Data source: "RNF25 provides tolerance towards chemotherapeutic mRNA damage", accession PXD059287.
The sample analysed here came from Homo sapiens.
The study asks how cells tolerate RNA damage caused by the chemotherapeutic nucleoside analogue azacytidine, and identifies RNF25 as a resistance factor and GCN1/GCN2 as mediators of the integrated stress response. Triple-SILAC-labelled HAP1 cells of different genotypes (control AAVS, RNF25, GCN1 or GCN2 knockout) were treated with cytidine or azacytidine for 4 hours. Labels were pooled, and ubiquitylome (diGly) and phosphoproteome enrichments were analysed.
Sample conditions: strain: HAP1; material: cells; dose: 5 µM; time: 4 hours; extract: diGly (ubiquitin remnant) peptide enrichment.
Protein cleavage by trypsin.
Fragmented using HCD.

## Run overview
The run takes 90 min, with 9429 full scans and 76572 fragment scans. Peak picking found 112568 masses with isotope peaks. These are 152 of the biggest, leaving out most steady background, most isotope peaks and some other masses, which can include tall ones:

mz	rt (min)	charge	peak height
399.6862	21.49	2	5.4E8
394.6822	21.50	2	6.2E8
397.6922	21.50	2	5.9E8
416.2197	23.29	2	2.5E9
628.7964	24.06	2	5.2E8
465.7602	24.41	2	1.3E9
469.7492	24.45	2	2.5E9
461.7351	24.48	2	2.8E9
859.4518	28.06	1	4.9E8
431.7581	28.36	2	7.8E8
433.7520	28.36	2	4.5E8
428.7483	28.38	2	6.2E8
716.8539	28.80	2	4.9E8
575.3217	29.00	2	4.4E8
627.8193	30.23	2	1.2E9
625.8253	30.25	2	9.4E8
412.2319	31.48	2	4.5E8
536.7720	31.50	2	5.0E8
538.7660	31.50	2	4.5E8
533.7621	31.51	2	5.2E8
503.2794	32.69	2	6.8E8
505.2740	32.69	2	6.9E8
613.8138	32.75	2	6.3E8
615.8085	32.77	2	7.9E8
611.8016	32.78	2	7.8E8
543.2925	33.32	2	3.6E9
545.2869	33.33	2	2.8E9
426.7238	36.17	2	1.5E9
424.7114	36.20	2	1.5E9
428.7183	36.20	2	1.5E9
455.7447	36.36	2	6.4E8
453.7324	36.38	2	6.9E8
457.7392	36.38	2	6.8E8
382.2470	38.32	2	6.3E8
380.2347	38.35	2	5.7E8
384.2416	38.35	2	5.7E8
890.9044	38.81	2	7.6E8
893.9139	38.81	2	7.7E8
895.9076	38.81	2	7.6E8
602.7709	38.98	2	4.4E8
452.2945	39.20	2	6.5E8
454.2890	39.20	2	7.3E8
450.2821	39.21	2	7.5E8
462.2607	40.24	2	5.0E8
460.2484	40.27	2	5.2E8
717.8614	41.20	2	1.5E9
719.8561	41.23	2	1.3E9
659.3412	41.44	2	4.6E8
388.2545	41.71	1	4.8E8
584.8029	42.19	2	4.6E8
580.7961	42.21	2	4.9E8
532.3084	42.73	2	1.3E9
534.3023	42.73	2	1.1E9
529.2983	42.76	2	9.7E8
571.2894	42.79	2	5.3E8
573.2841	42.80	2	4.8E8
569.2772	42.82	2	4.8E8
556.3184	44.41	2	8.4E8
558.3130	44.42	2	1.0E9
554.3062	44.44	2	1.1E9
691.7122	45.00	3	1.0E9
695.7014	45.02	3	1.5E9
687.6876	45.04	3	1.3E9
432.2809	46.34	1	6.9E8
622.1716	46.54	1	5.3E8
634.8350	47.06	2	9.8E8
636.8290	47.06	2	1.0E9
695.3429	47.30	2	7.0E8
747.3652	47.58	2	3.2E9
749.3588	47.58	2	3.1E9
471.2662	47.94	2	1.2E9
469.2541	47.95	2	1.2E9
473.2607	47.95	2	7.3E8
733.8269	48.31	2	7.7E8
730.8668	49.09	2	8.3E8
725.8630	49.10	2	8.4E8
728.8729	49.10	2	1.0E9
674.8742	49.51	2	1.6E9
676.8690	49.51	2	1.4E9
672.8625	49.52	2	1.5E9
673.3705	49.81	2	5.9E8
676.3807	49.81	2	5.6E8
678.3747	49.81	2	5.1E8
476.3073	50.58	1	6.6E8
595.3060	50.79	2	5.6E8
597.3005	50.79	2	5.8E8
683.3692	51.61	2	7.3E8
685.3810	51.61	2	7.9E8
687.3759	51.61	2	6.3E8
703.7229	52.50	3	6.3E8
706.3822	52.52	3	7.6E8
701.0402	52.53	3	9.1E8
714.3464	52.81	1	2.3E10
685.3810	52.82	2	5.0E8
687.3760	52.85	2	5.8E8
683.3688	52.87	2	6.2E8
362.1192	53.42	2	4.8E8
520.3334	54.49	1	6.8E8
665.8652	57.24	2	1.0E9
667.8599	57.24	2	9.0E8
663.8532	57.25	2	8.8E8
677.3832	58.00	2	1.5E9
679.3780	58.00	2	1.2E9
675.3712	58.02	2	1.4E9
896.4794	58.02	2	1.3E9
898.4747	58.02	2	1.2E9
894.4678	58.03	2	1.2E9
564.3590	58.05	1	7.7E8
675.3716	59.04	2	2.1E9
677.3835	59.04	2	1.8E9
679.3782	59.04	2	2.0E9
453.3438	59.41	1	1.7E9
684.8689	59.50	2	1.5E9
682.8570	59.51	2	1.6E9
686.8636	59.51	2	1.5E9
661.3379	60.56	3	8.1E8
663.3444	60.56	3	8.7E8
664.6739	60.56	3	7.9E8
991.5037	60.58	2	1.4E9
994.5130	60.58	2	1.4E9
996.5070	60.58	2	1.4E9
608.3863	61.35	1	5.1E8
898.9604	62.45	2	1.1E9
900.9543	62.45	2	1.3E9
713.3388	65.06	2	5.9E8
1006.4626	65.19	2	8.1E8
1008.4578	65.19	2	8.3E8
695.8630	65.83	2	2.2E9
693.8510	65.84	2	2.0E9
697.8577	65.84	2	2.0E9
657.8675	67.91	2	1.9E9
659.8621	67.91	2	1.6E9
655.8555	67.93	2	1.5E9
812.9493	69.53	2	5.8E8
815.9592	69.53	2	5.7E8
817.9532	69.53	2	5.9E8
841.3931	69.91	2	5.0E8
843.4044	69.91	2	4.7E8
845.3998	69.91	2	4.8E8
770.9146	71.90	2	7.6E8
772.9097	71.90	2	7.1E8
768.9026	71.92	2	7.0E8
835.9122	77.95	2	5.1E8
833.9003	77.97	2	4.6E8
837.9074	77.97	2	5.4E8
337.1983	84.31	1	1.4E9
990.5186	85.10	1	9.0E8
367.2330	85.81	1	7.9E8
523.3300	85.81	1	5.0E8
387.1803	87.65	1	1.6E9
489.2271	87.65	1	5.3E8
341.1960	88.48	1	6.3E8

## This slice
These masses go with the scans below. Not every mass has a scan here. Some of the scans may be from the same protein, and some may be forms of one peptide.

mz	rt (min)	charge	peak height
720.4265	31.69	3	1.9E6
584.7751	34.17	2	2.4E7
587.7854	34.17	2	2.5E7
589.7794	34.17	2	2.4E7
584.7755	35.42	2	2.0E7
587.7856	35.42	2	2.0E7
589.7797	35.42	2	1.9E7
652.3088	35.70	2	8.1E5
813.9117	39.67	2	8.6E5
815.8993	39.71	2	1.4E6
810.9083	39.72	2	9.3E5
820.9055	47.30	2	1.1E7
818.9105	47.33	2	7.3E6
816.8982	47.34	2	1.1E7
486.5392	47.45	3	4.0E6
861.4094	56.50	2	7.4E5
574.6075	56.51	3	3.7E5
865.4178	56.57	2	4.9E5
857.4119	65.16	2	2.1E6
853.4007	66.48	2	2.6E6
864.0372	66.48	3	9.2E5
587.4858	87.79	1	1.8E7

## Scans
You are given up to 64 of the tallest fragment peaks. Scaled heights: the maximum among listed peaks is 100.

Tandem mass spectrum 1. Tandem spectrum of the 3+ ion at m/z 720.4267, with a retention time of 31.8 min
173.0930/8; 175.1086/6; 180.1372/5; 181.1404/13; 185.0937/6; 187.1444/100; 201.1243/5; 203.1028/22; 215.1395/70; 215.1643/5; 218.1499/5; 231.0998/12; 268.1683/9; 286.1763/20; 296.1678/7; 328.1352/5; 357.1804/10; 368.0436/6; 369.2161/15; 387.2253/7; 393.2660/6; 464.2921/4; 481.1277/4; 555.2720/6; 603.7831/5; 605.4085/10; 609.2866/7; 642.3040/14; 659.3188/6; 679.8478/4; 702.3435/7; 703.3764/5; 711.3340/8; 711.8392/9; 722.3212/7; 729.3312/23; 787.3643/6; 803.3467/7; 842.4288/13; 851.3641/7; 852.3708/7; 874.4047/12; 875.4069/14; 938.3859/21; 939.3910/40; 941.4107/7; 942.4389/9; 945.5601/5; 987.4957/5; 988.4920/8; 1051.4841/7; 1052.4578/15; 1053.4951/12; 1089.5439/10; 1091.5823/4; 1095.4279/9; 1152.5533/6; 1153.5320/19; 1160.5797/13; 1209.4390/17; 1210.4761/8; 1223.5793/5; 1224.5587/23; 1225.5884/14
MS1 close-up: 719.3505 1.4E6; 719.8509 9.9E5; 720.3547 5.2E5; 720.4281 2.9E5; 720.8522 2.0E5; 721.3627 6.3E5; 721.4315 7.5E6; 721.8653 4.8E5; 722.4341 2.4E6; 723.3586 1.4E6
Peak labels: nothing assigned
Possible identities: unidentified

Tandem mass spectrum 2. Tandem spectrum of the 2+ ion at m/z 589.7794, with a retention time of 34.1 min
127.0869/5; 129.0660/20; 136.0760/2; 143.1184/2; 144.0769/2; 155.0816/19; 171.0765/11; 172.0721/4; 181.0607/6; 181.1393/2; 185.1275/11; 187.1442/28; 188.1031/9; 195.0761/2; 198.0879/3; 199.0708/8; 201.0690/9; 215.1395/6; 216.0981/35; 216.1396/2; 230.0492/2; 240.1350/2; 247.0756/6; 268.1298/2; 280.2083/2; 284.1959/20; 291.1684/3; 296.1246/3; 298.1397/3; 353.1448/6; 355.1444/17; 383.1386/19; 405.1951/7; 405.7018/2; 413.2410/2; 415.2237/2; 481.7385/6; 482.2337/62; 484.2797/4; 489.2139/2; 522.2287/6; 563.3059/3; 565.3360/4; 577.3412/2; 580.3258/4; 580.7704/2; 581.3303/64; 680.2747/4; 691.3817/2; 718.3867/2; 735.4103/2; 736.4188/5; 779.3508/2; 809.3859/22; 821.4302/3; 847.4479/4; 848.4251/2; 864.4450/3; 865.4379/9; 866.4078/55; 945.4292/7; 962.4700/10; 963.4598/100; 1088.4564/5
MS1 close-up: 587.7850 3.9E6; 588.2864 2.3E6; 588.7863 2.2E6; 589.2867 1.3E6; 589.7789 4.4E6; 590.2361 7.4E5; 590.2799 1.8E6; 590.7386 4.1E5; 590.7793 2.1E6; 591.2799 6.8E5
Peak labels: 185.1275 y1 +R[+10.0083] | 284.1959 y2 +V | 413.2410 y3 +E | 484.2797 y4 +A | 581.3303 y5 +P | 291.1684 y5²⁺ | 809.3859 y6 +C[+125.0477] | 405.1951 y6²⁺ | 866.4078 y7 +G | 963.4598 y8 +P | 482.2337 y8²⁺ | 216.0981 b2 +TN | 198.0879 b2-H2O | 199.0708 b2-NH3 | 296.1246 b3-NH3 | 353.1448 b4-NH3 | 188.1031 a2 | 580.7704 parent-H2O²⁺ | 127.0869 PG-CO internal | 155.0816 PG internal | 298.1397 PAE internal | 383.1386 PGC[+125.0477] internal | 680.2747 PGC[+125.0477]PAE internal
Possible identities:
  TNPGC[+125.0477]PAEVR[+10.0083]: good
Protein: RNA polymerase-associated protein CTR9 homolog (CTR9, Q6PD62)

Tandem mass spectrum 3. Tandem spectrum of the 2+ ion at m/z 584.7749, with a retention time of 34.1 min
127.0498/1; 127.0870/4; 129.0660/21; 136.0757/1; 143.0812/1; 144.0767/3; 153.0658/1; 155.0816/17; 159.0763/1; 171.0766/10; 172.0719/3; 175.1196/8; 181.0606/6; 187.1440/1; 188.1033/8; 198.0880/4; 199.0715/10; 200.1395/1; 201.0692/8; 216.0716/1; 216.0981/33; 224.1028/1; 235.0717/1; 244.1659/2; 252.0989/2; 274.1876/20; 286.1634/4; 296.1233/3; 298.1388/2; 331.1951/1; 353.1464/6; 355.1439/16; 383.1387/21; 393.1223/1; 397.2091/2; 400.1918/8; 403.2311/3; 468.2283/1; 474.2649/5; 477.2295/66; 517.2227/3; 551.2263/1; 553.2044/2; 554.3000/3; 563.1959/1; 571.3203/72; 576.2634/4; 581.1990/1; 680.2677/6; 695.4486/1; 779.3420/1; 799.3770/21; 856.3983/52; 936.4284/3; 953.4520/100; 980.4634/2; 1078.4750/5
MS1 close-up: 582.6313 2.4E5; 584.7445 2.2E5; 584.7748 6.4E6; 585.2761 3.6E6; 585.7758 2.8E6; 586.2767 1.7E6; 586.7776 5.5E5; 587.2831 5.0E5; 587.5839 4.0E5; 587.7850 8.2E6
Relative to scan 2, this peptide measures about 10.01 Da lighter. Recurring here: that scan's b2. Moved by the same mass: that scan's y1 to 175.1196, y2 to 274.1876, y3 to 403.2311, y4 to 474.2649, y5 to 571.3203.
Peak labels: 175.1196 y1 +R | 274.1876 y2 +V | 403.2311 y3 +E | 474.2649 y4 +A | 571.3203 y5 +P | 286.1634 y5²⁺ | 799.3770 y6 +C[+125.0477] | 400.1918 y6²⁺ | 856.3983 y7 +G | 953.4520 y8 +P | 477.2295 y8²⁺ | 216.0981 b2 +TN | 936.4284 y8-NH3 | 468.2283 y8-H2O²⁺ | 198.0880 b2-H2O | 199.0715 b2-NH3 | 296.1233 b3-NH3 | 353.1464 b4-NH3 | 581.1990 b5-NH3 | 188.1033 a2 | 576.2634 parent-NH3²⁺ | 127.0870 PG-CO internal | 155.0816 PG internal | 298.1388 PAE internal | 383.1387 PGC[+125.0477] internal | 397.2091 PAEV internal | 551.2263 PGC[+125.0477]PA internal | 680.2677 PGC[+125.0477]PAE internal
Possible identities:
  TNPGC[+125.0477]PAEVR: good
Protein: RNA polymerase-associated protein CTR9 homolog (CTR9, Q6PD62)

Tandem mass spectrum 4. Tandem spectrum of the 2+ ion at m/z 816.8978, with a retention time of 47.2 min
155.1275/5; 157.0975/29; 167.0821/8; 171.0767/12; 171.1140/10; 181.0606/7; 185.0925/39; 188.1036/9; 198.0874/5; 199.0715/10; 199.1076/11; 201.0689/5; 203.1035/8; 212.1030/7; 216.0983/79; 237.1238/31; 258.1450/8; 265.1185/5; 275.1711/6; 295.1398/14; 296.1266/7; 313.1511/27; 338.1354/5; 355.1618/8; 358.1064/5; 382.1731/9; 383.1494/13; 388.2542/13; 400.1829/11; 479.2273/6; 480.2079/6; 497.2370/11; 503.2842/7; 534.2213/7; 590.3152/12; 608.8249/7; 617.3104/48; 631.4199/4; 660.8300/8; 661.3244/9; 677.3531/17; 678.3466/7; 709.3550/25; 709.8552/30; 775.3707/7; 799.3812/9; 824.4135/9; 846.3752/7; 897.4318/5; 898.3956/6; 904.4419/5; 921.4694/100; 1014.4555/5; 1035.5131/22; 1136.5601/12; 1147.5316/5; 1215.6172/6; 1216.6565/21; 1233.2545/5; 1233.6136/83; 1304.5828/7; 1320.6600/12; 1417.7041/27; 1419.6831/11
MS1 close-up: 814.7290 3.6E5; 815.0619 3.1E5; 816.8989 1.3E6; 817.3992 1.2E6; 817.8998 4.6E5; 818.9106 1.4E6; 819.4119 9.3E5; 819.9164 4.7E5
Peak labels: 275.1711 y2 +QK | 388.2542 y3 +L | 503.2842 y4 +D | 590.3152 y5 +S | 677.3531 y6 +S | 824.4135 y7 +F | 921.4694 y8 +P | 1035.5131 y9 +N | 1136.5601 y10 +T | 1233.6136 y11 +P | 617.3104 y11²⁺ | 660.8300 y12²⁺ +S | 1417.7041 y13 +P | 709.3550 y13²⁺ | 216.0983 b2 +TN | 313.1511 b3 +P | 400.1829 b4 +S | 497.2370 b5 +P | 258.1450 y2-NH3 | 904.4419 y8-NH3 | 198.0874 b2-H2O | 199.0715 b2-NH3 | 295.1398 b3-H2O | 296.1266 b3-NH3 | 382.1731 b4-H2O | 479.2273 b5-H2O | 480.2079 b5-NH3 | 188.1036 a2 | 157.0975 PS-CO internal | 167.0821 PS-H2O internal | 171.1140 PT-CO internal | 185.0925 PS internal | 199.1076 PT internal | 212.1030 NP internal | 534.2213 PFSSD internal | 709.8552 y13²⁺ 13C
Possible identities:
  TNPSPTNPFSSDLQK: firm
Protein: Protein numb homolog (NUMB, P49757)

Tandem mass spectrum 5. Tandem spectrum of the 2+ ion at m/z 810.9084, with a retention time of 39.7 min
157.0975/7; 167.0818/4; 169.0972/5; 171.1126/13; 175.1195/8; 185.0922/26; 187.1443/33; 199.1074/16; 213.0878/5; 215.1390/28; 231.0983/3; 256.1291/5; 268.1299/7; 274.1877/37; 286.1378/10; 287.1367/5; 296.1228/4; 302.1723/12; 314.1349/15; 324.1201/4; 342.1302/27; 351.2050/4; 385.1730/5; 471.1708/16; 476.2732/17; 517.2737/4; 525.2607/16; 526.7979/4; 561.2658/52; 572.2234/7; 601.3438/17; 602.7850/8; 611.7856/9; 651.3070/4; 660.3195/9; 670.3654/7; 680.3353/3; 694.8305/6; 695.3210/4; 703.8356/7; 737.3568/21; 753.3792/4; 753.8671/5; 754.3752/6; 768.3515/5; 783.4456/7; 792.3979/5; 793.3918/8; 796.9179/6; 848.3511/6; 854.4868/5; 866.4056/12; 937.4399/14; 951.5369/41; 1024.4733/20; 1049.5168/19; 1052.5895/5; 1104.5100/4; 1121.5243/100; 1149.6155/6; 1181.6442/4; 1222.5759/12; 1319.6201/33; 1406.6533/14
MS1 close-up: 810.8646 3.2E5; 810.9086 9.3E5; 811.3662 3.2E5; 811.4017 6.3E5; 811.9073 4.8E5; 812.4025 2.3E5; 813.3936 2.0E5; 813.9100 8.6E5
Peak labels: 175.1195 y1 +R | 274.1877 y2 +V | 517.2737 y4 +QD | 680.3353 y5 +Y | 737.3568 y6 +G | 866.4056 y7 +E | 937.4399 y8 +A | 1024.4733 y9 +S | 1121.5243 y10 +P | 561.2658 y10²⁺ | 1222.5759 y11 +T | 611.7856 y11²⁺ | 1319.6201 y12 +P | 660.3195 y12²⁺ | 1406.6533 y13 +S | 703.8356 y13²⁺ | 215.1390 b2 +TL | 302.1723 b3 +S | 1104.5100 b11 | 602.7850 y11-H2O²⁺ | 651.3070 y12-H2O²⁺ | 694.8305 y13-H2O²⁺ | 695.3210 y13-NH3²⁺ | 187.1443 a2 | 157.0975 SP-CO internal | 167.0818 SP-H2O internal | 171.1126 PT-CO internal | 185.0922 SP internal | 199.1074 PT internal | 256.1291 PSA internal | 268.1299 SPT-H2O internal | 286.1378 SPT internal | 385.1730 PSAE internal
Possible identities:
  TLSPTPSAEGYQDVR: good
Protein: Actin-binding LIM protein 1 (ABLIM1, O14639)

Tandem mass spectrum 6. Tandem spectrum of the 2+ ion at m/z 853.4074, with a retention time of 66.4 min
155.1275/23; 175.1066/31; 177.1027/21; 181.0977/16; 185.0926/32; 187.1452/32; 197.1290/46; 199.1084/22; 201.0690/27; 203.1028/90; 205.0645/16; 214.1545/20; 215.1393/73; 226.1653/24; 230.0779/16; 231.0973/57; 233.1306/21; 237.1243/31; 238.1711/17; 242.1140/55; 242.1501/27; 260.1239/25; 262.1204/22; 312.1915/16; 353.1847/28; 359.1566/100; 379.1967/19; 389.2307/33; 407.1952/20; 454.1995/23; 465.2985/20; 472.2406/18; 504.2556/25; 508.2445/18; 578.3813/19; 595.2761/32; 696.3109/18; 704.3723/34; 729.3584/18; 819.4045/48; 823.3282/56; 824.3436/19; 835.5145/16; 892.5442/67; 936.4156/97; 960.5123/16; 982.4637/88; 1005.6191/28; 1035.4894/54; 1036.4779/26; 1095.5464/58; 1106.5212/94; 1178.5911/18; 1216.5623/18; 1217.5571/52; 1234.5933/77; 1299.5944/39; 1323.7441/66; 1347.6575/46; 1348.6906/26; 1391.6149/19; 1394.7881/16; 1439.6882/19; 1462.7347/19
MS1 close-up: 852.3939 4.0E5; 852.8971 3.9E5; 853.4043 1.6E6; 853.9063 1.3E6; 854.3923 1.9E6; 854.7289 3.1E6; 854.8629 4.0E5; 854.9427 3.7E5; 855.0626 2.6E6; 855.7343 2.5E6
Peak labels: 407.1952 y3 +MEK | 508.2445 y4 +T | 595.2761 y5 +S | 823.3282 y6 +C[+125.0477] | 936.4156 y7 +L | 1035.4894 y8 +V | 1106.5212 y9 +A | 1234.5933 y10 +Q | 1347.6575 y11 +L | 231.0973 b2 +TE | 359.1566 b3 +Q | 472.2406 b4 +L | 1216.5623 y10-H2O | 1217.5571 y10-NH3 | 729.3584 y12-H2O²⁺ | 203.1028 a2
Possible identities:
  TEQLQAVLC[+125.0477]STMEK: good
Protein: WD repeat-containing protein 18 (WDR18, Q9BV38)

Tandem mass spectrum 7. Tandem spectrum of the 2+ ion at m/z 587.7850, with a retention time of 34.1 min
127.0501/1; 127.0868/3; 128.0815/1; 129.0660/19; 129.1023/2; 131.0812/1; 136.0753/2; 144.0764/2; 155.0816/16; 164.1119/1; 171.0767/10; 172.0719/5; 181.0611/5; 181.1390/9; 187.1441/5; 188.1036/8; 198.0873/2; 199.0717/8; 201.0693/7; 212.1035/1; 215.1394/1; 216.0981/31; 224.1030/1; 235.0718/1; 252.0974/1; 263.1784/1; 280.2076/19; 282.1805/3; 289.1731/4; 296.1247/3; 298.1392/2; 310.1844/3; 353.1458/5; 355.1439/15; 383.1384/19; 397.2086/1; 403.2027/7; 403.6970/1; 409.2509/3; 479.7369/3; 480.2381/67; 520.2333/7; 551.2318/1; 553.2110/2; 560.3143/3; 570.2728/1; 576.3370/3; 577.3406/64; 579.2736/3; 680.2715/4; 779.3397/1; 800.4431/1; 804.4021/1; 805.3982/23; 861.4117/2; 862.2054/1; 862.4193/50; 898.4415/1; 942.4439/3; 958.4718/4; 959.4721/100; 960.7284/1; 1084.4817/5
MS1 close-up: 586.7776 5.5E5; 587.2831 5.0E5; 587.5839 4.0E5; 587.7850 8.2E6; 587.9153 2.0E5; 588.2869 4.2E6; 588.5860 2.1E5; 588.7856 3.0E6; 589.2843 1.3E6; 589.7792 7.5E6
Relative to scan 3, this peptide measures about 6.02 Da heavier. Shared peaks include scan 3's b2. Moved by the same mass, divided by the ion's charge: scan 3's y1 to 181.1390, y2 to 280.2076, y3 to 409.2509, y5 to 577.3406, y5²⁺ to 289.1731.
Peak labels: 181.1390 y1 +R[+6.0201] | 280.2076 y2 +V | 409.2509 y3 +E | 577.3406 y5 +PA | 289.1731 y5²⁺ | 805.3982 y6 +C[+125.0477] | 403.2027 y6²⁺ | 862.4193 y7 +G | 959.4721 y8 +P | 480.2381 y8²⁺ | 216.0981 b2 +TN | 164.1119 y1-NH3 | 263.1784 y2-NH3 | 560.3143 y5-NH3 | 942.4439 y8-NH3 | 198.0873 b2-H2O | 199.0717 b2-NH3 | 296.1247 b3-NH3 | 353.1458 b4-NH3 | 188.1036 a2 | 579.2736 parent-NH3²⁺ | 127.0868 PG-CO internal | 155.0816 PG internal | 212.1035 NP internal | 298.1392 PAE internal | 383.1384 PGC[+125.0477] internal | 397.2086 PAEV internal | 551.2318 PGC[+125.0477]PA internal | 680.2715 PGC[+125.0477]PAE internal
Possible identities:
  TNPGC[+125.0477]PAEVR[+6.0201]: good
Protein: RNA polymerase-associated protein CTR9 homolog (CTR9, Q6PD62)

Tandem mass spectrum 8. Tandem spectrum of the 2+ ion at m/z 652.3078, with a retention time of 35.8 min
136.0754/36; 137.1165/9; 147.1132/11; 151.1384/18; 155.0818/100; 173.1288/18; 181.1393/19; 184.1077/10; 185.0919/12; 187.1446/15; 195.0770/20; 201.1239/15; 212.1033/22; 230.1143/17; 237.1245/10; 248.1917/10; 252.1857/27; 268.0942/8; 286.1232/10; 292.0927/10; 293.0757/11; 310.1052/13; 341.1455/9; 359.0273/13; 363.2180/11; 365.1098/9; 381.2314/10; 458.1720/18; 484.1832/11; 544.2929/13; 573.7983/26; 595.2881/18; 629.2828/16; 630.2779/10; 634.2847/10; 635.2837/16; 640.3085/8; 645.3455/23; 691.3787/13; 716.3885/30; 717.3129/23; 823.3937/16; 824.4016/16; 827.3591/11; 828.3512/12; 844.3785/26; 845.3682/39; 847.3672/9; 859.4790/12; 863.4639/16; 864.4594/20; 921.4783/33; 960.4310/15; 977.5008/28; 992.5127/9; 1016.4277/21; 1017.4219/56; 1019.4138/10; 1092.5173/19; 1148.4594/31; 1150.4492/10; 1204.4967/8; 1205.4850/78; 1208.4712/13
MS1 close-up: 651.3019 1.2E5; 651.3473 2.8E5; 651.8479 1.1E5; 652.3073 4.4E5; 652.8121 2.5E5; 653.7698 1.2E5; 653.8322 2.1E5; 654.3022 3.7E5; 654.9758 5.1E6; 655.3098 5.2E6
Peak labels: 151.1384 y1 +K[+4.0251] | 252.1857 y2 +T | 381.2314 y3 +E | 544.2929 y4 +Y | 645.3455 y5 +T | 977.5008 y9 | 1092.5173 y10 +D | 595.2881 y11²⁺ +P | 212.1033 b2 +NP | 363.2180 y3-H2O | 195.0770 b2-NH3 | 310.1052 b3-NH3 | 184.1077 a2 | 136.0754 imm Y
Possible identities:
  NPDGGFATYETK[+4.0251]: firm
Protein: Lanosterol synthase (LSS, P48449)

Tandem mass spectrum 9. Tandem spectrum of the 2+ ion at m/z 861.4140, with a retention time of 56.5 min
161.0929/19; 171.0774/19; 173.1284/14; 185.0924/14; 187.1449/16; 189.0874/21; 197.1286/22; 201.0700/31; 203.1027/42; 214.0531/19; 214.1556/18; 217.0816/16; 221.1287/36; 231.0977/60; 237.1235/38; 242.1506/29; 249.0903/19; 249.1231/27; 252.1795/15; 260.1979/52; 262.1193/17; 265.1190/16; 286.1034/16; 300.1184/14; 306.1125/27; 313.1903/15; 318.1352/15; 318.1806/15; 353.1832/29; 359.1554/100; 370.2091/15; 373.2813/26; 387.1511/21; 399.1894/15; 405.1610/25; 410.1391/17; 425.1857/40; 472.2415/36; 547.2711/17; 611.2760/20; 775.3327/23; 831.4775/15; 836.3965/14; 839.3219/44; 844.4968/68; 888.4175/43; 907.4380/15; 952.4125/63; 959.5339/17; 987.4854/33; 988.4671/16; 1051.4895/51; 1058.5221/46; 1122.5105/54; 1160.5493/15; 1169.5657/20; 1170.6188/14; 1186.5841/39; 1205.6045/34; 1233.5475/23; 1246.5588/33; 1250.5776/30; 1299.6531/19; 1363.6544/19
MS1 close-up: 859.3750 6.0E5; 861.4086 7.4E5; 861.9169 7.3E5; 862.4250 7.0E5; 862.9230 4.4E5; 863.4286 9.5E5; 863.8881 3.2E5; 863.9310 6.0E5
Against scan 6, this peptide measures about 16.01 Da heavier. Shared peaks include scan 6's b2, b3 and b4. Moved by the same mass: scan 6's y5 to 611.2760, y6 to 839.3219, y7 to 952.4125, y8 to 1051.4895, y9 to 1122.5105.
Peak labels: 611.2760 y5 | 839.3219 y6 +C[+125.0477] | 952.4125 y7 +L | 1051.4895 y8 +V | 1122.5105 y9 +A | 1250.5776 y10 +Q | 1363.6544 y11 +L | 231.0977 b2 +TE | 359.1554 b3 +Q | 472.2415 b4 +L | 547.2711 y5-CH4SO | 775.3327 y6-CH4SO | 888.4175 y7-CH4SO | 987.4854 y8-CH4SO | 1058.5221 y9-CH4SO | 1186.5841 y10-CH4SO | 1233.5475 y10-NH3 | 203.1027 a2 | 370.2091 QLQ internal
Possible identities:
  TEQLQAVLC[+125.0477]STM[+15.9949]EK: good
Protein: WD repeat-containing protein 18 (WDR18, Q9BV38)

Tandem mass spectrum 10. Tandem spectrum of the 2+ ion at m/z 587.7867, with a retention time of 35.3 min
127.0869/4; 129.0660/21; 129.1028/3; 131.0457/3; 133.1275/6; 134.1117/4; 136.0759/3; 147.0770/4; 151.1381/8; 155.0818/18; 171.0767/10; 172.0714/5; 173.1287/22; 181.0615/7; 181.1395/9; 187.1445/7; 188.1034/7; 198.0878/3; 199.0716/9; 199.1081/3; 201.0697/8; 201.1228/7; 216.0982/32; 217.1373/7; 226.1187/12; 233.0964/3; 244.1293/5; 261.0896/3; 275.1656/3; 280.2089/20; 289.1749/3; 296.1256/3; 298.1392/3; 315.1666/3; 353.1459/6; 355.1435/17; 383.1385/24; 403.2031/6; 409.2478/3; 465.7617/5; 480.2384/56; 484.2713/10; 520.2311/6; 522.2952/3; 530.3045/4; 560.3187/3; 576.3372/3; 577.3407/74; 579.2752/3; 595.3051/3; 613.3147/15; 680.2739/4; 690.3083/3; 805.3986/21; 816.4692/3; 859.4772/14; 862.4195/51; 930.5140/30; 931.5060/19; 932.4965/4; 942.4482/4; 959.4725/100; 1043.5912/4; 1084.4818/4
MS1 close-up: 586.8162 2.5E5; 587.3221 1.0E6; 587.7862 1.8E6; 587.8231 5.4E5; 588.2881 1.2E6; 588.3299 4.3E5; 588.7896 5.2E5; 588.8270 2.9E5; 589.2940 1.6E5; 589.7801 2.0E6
Same precursor as scan 7. The peaks in common include that scan's y3, y5, y5²⁺, y6, y6²⁺, y7, y8 and y8²⁺.
Peak labels: 181.1395 y1 +R[+6.0201] | 280.2089 y2 +V | 409.2478 y3 +E | 577.3407 y5 +PA | 289.1749 y5²⁺ | 805.3986 y6 +C[+125.0477] | 403.2031 y6²⁺ | 862.4195 y7 +G | 959.4725 y8 +P | 480.2384 y8²⁺ | 216.0982 b2 +TN | 560.3187 y5-NH3 | 942.4482 y8-NH3 | 198.0878 b2-H2O | 199.0716 b2-NH3 | 296.1256 b3-NH3 | 353.1459 b4-NH3 | 188.1034 a2 | 579.2752 parent-NH3²⁺ | 127.0869 PG-CO internal | 155.0818 PG internal | 298.1392 PAE internal | 383.1385 PGC[+125.0477] internal | 680.2739 PGC[+125.0477]PAE internal
Possible identities:
  TNPGC[+125.0477]PAEVR[+6.0201]: good
Protein: RNA polymerase-associated protein CTR9 homolog (CTR9, Q6PD62)

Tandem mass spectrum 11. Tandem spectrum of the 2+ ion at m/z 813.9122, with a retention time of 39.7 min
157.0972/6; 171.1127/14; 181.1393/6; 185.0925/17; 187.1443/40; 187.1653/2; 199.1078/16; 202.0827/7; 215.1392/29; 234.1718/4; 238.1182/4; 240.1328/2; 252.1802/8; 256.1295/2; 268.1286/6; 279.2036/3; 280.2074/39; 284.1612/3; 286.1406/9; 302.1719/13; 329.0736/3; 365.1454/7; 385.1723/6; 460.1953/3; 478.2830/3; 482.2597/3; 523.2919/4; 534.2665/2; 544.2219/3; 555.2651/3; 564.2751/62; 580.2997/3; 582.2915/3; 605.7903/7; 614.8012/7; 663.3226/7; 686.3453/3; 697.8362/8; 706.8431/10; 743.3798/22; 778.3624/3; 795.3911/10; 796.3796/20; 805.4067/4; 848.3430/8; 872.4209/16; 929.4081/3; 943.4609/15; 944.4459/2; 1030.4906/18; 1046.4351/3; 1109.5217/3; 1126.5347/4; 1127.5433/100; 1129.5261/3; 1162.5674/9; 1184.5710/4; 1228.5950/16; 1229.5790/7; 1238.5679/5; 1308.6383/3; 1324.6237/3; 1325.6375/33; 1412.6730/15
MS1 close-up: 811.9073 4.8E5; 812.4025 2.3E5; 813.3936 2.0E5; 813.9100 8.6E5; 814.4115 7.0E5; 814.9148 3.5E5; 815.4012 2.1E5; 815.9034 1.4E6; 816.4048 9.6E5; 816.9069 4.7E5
Against scan 5, this peptide measures about 6.01 Da heavier. Recurring here: that scan's b2 and b3. Shifted by that mass: that scan's y4 to 523.2919, y6 to 743.3798, y7 to 872.4209, y8 to 943.4609, y9 to 1030.4906.
Peak labels: 181.1393 y1 +R[+6.0201] | 280.2074 y2 +V | 523.2919 y4 +QD | 743.3798 y6 +GY | 872.4209 y7 +E | 943.4609 y8 +A | 1030.4906 y9 +S | 1127.5433 y10 +P | 564.2751 y10²⁺ | 1228.5950 y11 +T | 614.8012 y11²⁺ | 1325.6375 y12 +P | 663.3226 y12²⁺ | 1412.6730 y13 +S | 706.8431 y13²⁺ | 215.1392 b2 +TL | 302.1719 b3 +S | 1109.5217 y10-H2O | 555.2651 y10-H2O²⁺ | 605.7903 y11-H2O²⁺ | 697.8362 y13-H2O²⁺ | 284.1612 b3-H2O | 482.2597 b5-H2O | 187.1443 a2 | 157.0972 SP-CO internal | 171.1127 PT-CO internal | 185.0925 SP internal | 199.1078 PT internal | 238.1182 PSA-H2O internal | 256.1295 PSA internal | 268.1286 SPT-H2O internal | 286.1406 SPT internal | 385.1723 PSAE internal
Possible identities:
  TLSPTPSAEGYQDVR[+6.0201]: firm
Protein: Actin-binding LIM protein 1 (ABLIM1, O14639)

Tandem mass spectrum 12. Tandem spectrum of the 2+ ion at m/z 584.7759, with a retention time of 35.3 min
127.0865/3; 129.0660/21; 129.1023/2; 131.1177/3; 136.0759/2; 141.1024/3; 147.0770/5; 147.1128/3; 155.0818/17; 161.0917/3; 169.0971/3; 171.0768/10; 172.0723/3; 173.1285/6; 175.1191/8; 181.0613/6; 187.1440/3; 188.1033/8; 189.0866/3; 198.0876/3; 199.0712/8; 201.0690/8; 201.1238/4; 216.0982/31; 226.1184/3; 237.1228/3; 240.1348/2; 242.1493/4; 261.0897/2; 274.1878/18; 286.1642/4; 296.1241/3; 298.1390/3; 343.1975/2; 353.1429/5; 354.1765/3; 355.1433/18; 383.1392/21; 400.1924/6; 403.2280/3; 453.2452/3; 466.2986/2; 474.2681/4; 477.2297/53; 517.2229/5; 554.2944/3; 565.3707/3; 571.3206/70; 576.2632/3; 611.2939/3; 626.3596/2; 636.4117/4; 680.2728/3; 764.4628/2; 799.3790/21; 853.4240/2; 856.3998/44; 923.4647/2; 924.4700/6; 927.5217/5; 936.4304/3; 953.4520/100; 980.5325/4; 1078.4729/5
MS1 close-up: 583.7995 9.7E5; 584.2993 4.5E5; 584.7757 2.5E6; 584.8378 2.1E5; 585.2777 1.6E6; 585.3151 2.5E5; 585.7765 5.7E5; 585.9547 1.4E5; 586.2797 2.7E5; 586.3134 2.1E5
The same precursor as scan 3. Shared peaks include scan 3's y4, y5, y5²⁺, y6, y6²⁺, y7, y8 and y8²⁺.
Peak labels: 175.1191 y1 +R | 274.1878 y2 +V | 403.2280 y3 +E | 474.2681 y4 +A | 571.3206 y5 +P | 286.1642 y5²⁺ | 799.3790 y6 +C[+125.0477] | 400.1924 y6²⁺ | 856.3998 y7 +G | 953.4520 y8 +P | 477.2297 y8²⁺ | 216.0982 b2 +TN | 554.2944 y5-NH3 | 936.4304 y8-NH3 | 198.0876 b2-H2O | 199.0712 b2-NH3 | 296.1241 b3-NH3 | 353.1429 b4-NH3 | 188.1033 a2 | 576.2632 parent-NH3²⁺ | 127.0865 PG-CO internal | 141.1024 PA-CO internal | 155.0818 PG internal | 169.0971 PA internal | 298.1390 PAE internal | 383.1392 PGC[+125.0477] internal | 680.2728 PGC[+125.0477]PAE internal
Possible identities:
  TNPGC[+125.0477]PAEVR: good
Protein: RNA polymerase-associated protein CTR9 homolog (CTR9, Q6PD62)

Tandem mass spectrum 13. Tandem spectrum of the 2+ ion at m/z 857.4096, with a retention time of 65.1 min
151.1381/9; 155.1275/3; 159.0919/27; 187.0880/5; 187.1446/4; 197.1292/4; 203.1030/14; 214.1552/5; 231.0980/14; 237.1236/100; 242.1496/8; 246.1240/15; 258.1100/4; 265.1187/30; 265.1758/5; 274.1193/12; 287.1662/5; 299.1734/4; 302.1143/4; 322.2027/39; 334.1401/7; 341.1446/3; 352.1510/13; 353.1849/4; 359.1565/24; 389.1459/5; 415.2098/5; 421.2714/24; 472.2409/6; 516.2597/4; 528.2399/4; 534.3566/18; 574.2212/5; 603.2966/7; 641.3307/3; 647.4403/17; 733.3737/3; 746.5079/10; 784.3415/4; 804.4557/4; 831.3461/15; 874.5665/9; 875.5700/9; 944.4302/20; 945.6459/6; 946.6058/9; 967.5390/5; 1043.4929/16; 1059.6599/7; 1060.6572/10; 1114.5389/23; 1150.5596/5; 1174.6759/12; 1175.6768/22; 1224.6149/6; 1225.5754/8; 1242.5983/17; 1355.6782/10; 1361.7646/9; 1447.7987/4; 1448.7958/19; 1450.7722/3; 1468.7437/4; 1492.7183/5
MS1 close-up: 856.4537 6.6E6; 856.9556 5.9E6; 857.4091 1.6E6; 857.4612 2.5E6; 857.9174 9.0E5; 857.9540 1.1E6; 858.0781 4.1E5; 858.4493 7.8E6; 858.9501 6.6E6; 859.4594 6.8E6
Against scan 6, the neutral mass is about 8.00 Da heavier. The peaks in common include scan 6's b2, b3 and b4. Shifted by that mass: scan 6's y3 to 415.2098, y4 to 516.2597, y6 to 831.3461, y7 to 944.4302, y8 to 1043.4929.
Peak labels: 155.1275 y1 +K[+8.0142] | 415.2098 y3 +ME | 516.2597 y4 +T | 603.2966 y5 +S | 831.3461 y6 +C[+125.0477] | 944.4302 y7 +L | 1043.4929 y8 +V | 1114.5389 y9 +A | 1242.5983 y10 +Q | 1355.6782 y11 +L | 231.0980 b2 +TE | 359.1565 b3 +Q | 472.2409 b4 +L | 1225.5754 y10-NH3 | 733.3737 y12-H2O²⁺ | 341.1446 b3-H2O | 203.1030 a2 | 299.1734 QAV internal
Possible identities:
  TEQLQAVLC[+125.0477]STMEK[+8.0142]: good
Protein: WD repeat-containing protein 18 (WDR18, Q9BV38)

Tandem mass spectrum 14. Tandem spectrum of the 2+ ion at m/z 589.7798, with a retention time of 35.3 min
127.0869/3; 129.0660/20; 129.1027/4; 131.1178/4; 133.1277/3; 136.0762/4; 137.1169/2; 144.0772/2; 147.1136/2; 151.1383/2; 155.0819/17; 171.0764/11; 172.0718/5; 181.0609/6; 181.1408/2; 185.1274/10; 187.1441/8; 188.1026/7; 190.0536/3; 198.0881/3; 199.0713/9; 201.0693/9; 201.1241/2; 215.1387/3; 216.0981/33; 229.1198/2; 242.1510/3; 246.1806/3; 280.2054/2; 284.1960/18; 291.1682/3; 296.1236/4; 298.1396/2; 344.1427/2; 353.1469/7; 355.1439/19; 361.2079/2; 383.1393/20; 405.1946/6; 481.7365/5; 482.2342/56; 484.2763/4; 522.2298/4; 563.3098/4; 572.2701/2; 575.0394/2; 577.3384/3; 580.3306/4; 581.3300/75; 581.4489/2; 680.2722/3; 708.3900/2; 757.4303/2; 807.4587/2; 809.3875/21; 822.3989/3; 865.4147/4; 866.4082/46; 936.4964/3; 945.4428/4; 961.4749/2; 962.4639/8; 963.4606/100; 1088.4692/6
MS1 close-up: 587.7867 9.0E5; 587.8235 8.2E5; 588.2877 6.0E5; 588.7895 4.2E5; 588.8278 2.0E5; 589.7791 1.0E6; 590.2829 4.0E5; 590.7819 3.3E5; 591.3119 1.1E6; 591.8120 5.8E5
Same precursor as scan 2. The peaks in common include scan 2's y4, y5, y5²⁺, y6, y6²⁺, y7, y8 and y8²⁺.
Peak labels: 185.1274 y1 +R[+10.0083] | 284.1960 y2 +V | 484.2763 y4 +AE | 581.3300 y5 +P | 291.1682 y5²⁺ | 809.3875 y6 +C[+125.0477] | 405.1946 y6²⁺ | 866.4082 y7 +G | 963.4606 y8 +P | 482.2342 y8²⁺ | 216.0981 b2 +TN | 945.4428 y8-H2O | 198.0881 b2-H2O | 199.0713 b2-NH3 | 296.1236 b3-NH3 | 353.1469 b4-NH3 | 188.1026 a2 | 127.0869 PG-CO internal | 155.0819 PG internal | 201.1241 EV-CO internal | 229.1198 EV internal | 298.1396 PAE internal | 383.1393 PGC[+125.0477] internal | 680.2722 PGC[+125.0477]PAE internal
Possible identities:
  TNPGC[+125.0477]PAEVR[+10.0083]: good
Protein: RNA polymerase-associated protein CTR9 homolog (CTR9, Q6PD62)

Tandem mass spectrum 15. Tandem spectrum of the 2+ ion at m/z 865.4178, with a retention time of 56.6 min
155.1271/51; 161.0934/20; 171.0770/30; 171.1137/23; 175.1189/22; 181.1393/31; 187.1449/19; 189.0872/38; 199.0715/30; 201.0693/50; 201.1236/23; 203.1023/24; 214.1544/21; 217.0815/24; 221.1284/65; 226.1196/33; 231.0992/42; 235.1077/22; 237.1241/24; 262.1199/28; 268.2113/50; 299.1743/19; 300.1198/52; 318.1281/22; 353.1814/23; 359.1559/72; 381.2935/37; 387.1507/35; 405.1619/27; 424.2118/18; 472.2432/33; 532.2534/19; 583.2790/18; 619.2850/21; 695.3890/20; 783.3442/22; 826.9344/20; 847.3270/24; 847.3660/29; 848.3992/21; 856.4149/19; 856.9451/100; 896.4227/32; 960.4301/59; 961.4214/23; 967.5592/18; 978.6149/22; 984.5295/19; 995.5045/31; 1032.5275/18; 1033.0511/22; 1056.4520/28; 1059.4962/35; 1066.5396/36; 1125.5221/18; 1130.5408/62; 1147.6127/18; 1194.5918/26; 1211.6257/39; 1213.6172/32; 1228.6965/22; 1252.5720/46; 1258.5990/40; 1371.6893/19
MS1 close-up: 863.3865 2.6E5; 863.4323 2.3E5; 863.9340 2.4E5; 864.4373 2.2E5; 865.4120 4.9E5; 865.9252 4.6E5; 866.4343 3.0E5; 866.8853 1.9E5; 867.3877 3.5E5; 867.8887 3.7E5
Against scan 9, the neutral mass is about 8.01 Da heavier. The peaks in common include that scan's b2, b3 and b4. Moved by the same mass: scan 9's y5 to 619.2850, y6 to 847.3270, y7 to 960.4301, y8 to 1059.4962, y9 to 1130.5408.
Peak labels: 155.1271 y1 +K[+8.0142] | 532.2534 y4 +TM[+15.9949]E | 619.2850 y5 +S | 847.3270 y6 +C[+125.0477] | 960.4301 y7 +L | 1059.4962 y8 +V | 1130.5408 y9 +A | 1258.5990 y10 +Q | 1371.6893 y11 +L | 231.0992 b2 +TE | 359.1559 b3 +Q | 472.2432 b4 +L | 783.3442 y6-CH4SO | 995.5045 y8-CH4SO | 1066.5396 y9-CH4SO | 1194.5918 y10-CH4SO | 583.2790 b5-NH3 | 203.1023 a2 | 856.4149 parent-H2O²⁺ | 299.1743 QAV internal
Possible identities:
  TEQLQAVLC[+125.0477]STM[+15.9949]EK[+8.0142]: good
Protein: WD repeat-containing protein 18 (WDR18, Q9BV38)

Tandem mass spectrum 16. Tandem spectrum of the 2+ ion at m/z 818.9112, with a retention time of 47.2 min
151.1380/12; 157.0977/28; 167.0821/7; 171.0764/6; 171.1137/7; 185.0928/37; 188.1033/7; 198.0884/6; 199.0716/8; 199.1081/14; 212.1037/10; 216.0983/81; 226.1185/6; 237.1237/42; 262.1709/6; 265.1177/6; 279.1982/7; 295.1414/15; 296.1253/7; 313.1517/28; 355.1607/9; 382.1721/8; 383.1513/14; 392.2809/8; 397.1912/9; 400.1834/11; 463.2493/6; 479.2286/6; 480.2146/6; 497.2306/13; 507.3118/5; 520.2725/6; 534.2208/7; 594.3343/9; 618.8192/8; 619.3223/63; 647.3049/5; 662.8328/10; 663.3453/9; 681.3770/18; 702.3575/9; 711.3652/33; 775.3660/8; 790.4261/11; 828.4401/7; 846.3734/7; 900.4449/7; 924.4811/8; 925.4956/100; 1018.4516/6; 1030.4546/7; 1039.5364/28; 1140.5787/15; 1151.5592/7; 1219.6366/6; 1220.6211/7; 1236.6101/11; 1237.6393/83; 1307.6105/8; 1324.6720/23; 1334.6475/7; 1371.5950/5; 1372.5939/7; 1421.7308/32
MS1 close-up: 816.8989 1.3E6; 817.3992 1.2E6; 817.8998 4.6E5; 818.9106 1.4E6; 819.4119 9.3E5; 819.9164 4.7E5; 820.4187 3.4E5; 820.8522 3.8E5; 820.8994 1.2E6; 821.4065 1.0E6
Relative to scan 4, the neutral mass is about 4.03 Da heavier. The peaks in common include that scan's b2, b3, b4 and b5. Moved by the same mass: scan 4's y2 to 279.1982, y3 to 392.2809, y4 to 507.3118, y5 to 594.3343, y6 to 681.3770.
Peak labels: 151.1380 y1 +K[+4.0251] | 279.1982 y2 +Q | 392.2809 y3 +L | 507.3118 y4 +D | 594.3343 y5 +S | 681.3770 y6 +S | 828.4401 y7 +F | 925.4956 y8 +P | 463.2493 y8²⁺ | 1039.5364 y9 +N | 520.2725 y9²⁺ | 1140.5787 y10 +T | 1237.6393 y11 +P | 619.3223 y11²⁺ | 1324.6720 y12 +S | 662.8328 y12²⁺ | 1421.7308 y13 +P | 711.3652 y13²⁺ | 216.0983 b2 +TN | 313.1517 b3 +P | 400.1834 b4 +S | 497.2306 b5 +P | 262.1709 y2-NH3 | 1219.6366 y11-H2O | 1220.6211 y11-NH3 | 702.3575 y13-H2O²⁺ | 198.0884 b2-H2O | 199.0716 b2-NH3 | 295.1414 b3-H2O | 296.1253 b3-NH3 | 382.1721 b4-H2O | 479.2286 b5-H2O | 480.2146 b5-NH3 | 188.1033 a2 | 157.0977 PS-CO internal | 167.0821 PS-H2O internal | 171.1137 PT-CO internal | 185.0928 PS internal | 199.1081 PT internal | 212.1037 NP internal | 534.2208 PFSSD internal | 647.3049 PFSSDL internal
Possible identities:
  TNPSPTNPFSSDLQK[+4.0251]: firm
Protein: Protein numb homolog (NUMB, P49757)

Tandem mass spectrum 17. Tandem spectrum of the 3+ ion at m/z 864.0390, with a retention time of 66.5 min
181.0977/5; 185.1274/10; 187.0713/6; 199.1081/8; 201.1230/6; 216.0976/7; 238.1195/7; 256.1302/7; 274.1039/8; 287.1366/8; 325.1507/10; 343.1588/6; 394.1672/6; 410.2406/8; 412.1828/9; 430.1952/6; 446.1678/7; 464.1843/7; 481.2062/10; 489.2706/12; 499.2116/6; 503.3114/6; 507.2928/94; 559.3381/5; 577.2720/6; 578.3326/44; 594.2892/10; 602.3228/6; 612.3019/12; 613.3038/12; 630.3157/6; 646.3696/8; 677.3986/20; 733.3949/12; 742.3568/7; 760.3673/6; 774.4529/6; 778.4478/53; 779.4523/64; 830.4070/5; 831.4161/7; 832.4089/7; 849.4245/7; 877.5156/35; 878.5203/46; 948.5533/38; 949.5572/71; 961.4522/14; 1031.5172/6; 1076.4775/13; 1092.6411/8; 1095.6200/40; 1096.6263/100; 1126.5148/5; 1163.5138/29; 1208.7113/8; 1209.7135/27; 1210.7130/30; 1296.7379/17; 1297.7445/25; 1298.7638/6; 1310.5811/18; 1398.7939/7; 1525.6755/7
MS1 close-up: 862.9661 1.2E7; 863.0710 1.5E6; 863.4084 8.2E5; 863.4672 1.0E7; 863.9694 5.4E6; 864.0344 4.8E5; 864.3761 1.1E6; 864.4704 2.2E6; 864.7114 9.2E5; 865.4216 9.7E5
Peak labels: 559.3381 y4 | 646.3696 y5 +S | 733.3949 y6 +S | 961.4522 y7 +C[+125.0477] | 1076.4775 y8 +D | 1163.5138 y9 +S | 1310.5811 y10 +F | 1525.6755 y12 +SQ | 274.1039 b3 +SGE
Possible identities:
  SGEEDFESLASQFSDC[+125.0477]SSAK[+114.0429]AR: good
Protein: Peptidyl-prolyl cis-trans isomerase NIMA-interacting 1 (PIN1, Q13526)

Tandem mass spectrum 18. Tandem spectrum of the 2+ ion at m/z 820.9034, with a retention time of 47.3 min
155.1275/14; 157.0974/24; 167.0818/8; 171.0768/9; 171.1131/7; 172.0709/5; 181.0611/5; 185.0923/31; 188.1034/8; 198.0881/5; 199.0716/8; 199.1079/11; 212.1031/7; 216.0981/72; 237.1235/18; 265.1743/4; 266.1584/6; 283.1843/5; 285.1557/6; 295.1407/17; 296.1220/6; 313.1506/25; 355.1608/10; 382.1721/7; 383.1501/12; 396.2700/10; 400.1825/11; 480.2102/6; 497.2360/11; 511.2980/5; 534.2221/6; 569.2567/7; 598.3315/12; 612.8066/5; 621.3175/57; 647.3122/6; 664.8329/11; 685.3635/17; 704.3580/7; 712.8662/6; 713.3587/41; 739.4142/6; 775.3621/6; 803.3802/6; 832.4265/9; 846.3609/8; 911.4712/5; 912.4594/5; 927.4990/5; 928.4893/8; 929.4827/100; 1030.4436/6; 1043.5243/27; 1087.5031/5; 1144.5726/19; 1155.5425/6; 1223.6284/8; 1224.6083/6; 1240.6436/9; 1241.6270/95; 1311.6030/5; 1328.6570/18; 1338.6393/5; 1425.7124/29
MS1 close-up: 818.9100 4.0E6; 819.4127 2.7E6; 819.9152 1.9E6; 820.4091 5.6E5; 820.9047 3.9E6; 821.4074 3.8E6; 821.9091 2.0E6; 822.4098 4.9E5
Relative to scan 4, this peptide measures about 8.01 Da heavier. Recurring here: scan 4's b2, b3, b4 and b5. Shifted by that mass: scan 4's y2 to 283.1843, y3 to 396.2700, y4 to 511.2980, y5 to 598.3315, y6 to 685.3635.
Peak labels: 155.1275 y1 +K[+8.0142] | 283.1843 y2 +Q | 396.2700 y3 +L | 511.2980 y4 +D | 598.3315 y5 +S | 685.3635 y6 +S | 832.4265 y7 +F | 929.4827 y8 +P | 1043.5243 y9 +N | 1144.5726 y10 +T | 1241.6270 y11 +P | 621.3175 y11²⁺ | 1328.6570 y12 +S | 664.8329 y12²⁺ | 1425.7124 y13 +P | 713.3587 y13²⁺ | 216.0981 b2 +TN | 313.1506 b3 +P | 400.1825 b4 +S | 497.2360 b5 +P | 265.1743 y2-H2O | 266.1584 y2-NH3 | 911.4712 y8-H2O | 912.4594 y8-NH3 | 1224.6083 y11-NH3 | 612.8066 y11-NH3²⁺ | 704.3580 y13-H2O²⁺ | 198.0881 b2-H2O | 199.0716 b2-NH3 | 295.1407 b3-H2O | 296.1220 b3-NH3 | 382.1721 b4-H2O | 480.2102 b5-NH3 | 188.1034 a2 | 285.1557 a3 | 157.0974 PS-CO internal | 167.0818 PS-H2O internal | 171.1131 PT-CO internal | 185.0923 PS internal | 199.1079 PT internal | 212.1031 NP internal | 534.2221 PFSSD internal
Possible identities:
  TNPSPTNPFSSDLQK[+8.0142]: firm
Protein: Protein numb homolog (NUMB, P49757)

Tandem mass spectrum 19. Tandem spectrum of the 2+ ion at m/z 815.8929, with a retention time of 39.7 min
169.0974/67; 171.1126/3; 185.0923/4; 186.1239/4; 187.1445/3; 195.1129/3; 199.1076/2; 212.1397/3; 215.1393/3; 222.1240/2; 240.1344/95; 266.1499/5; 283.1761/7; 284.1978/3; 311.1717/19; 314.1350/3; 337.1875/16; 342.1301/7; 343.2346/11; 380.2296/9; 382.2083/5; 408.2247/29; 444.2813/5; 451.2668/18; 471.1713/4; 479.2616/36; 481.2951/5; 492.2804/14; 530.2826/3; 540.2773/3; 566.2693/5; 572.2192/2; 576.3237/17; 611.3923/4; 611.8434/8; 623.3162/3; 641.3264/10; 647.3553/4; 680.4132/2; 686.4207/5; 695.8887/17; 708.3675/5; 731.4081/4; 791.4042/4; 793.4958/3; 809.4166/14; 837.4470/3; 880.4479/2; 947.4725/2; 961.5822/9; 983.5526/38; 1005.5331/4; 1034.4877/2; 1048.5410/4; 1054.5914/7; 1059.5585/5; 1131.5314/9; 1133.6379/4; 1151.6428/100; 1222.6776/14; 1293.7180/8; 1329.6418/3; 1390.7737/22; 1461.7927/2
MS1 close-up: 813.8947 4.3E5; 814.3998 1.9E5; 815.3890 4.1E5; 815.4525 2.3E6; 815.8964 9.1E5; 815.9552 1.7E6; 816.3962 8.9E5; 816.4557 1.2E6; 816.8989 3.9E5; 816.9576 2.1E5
Peak labels: nothing assigned
Possible identities: no reliable match

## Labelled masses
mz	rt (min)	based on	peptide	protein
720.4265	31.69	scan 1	unassigned	-
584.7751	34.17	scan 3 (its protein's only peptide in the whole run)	TNPGC[+125.0477]PAEVR	CTR9 (rests on one peptide)
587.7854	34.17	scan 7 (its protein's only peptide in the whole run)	TNPGC[+125.0477]PAEVR[+6.0201]	CTR9 (rests on one peptide)
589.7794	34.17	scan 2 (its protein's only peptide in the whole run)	TNPGC[+125.0477]PAEVR[+10.0083]	CTR9 (rests on one peptide)
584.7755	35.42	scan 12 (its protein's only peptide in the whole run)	TNPGC[+125.0477]PAEVR	CTR9 (rests on one peptide)
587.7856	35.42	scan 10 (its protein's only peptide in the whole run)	TNPGC[+125.0477]PAEVR[+6.0201]	CTR9 (rests on one peptide)
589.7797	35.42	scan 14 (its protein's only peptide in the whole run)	TNPGC[+125.0477]PAEVR[+10.0083]	CTR9 (rests on one peptide)
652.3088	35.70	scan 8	NPDGGFATYETK[+4.0251]	LSS
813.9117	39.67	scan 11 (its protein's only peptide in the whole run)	TLSPTPSAEGYQDVR[+6.0201]	ABLIM1 (rests on one peptide)
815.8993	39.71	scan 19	unassigned	-
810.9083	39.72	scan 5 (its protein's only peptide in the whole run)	TLSPTPSAEGYQDVR	ABLIM1 (rests on one peptide)
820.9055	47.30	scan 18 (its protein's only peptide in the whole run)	TNPSPTNPFSSDLQK[+8.0142]	NUMB (rests on one peptide)
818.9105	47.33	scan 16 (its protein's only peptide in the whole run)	TNPSPTNPFSSDLQK[+4.0251]	NUMB (rests on one peptide)
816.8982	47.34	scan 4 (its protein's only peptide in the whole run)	TNPSPTNPFSSDLQK	NUMB (rests on one peptide)
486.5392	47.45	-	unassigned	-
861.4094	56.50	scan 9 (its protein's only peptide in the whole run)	TEQLQAVLC[+125.0477]STM[+15.9949]EK	WDR18 (rests on one peptide)
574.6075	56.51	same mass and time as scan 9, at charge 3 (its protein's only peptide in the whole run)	TEQLQAVLC[+125.0477]STM[+15.9949]EK	WDR18 (rests on one peptide)
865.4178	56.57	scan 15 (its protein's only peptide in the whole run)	TEQLQAVLC[+125.0477]STM[+15.9949]EK[+8.0142]	WDR18 (rests on one peptide)
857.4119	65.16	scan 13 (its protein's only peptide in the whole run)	TEQLQAVLC[+125.0477]STMEK[+8.0142]	WDR18 (rests on one peptide)
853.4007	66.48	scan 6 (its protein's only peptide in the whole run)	TEQLQAVLC[+125.0477]STMEK	WDR18 (rests on one peptide)
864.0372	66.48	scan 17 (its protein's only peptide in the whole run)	SGEEDFESLASQFSDC[+125.0477]SSAK[+114.0429]AR	PIN1 (rests on one peptide)
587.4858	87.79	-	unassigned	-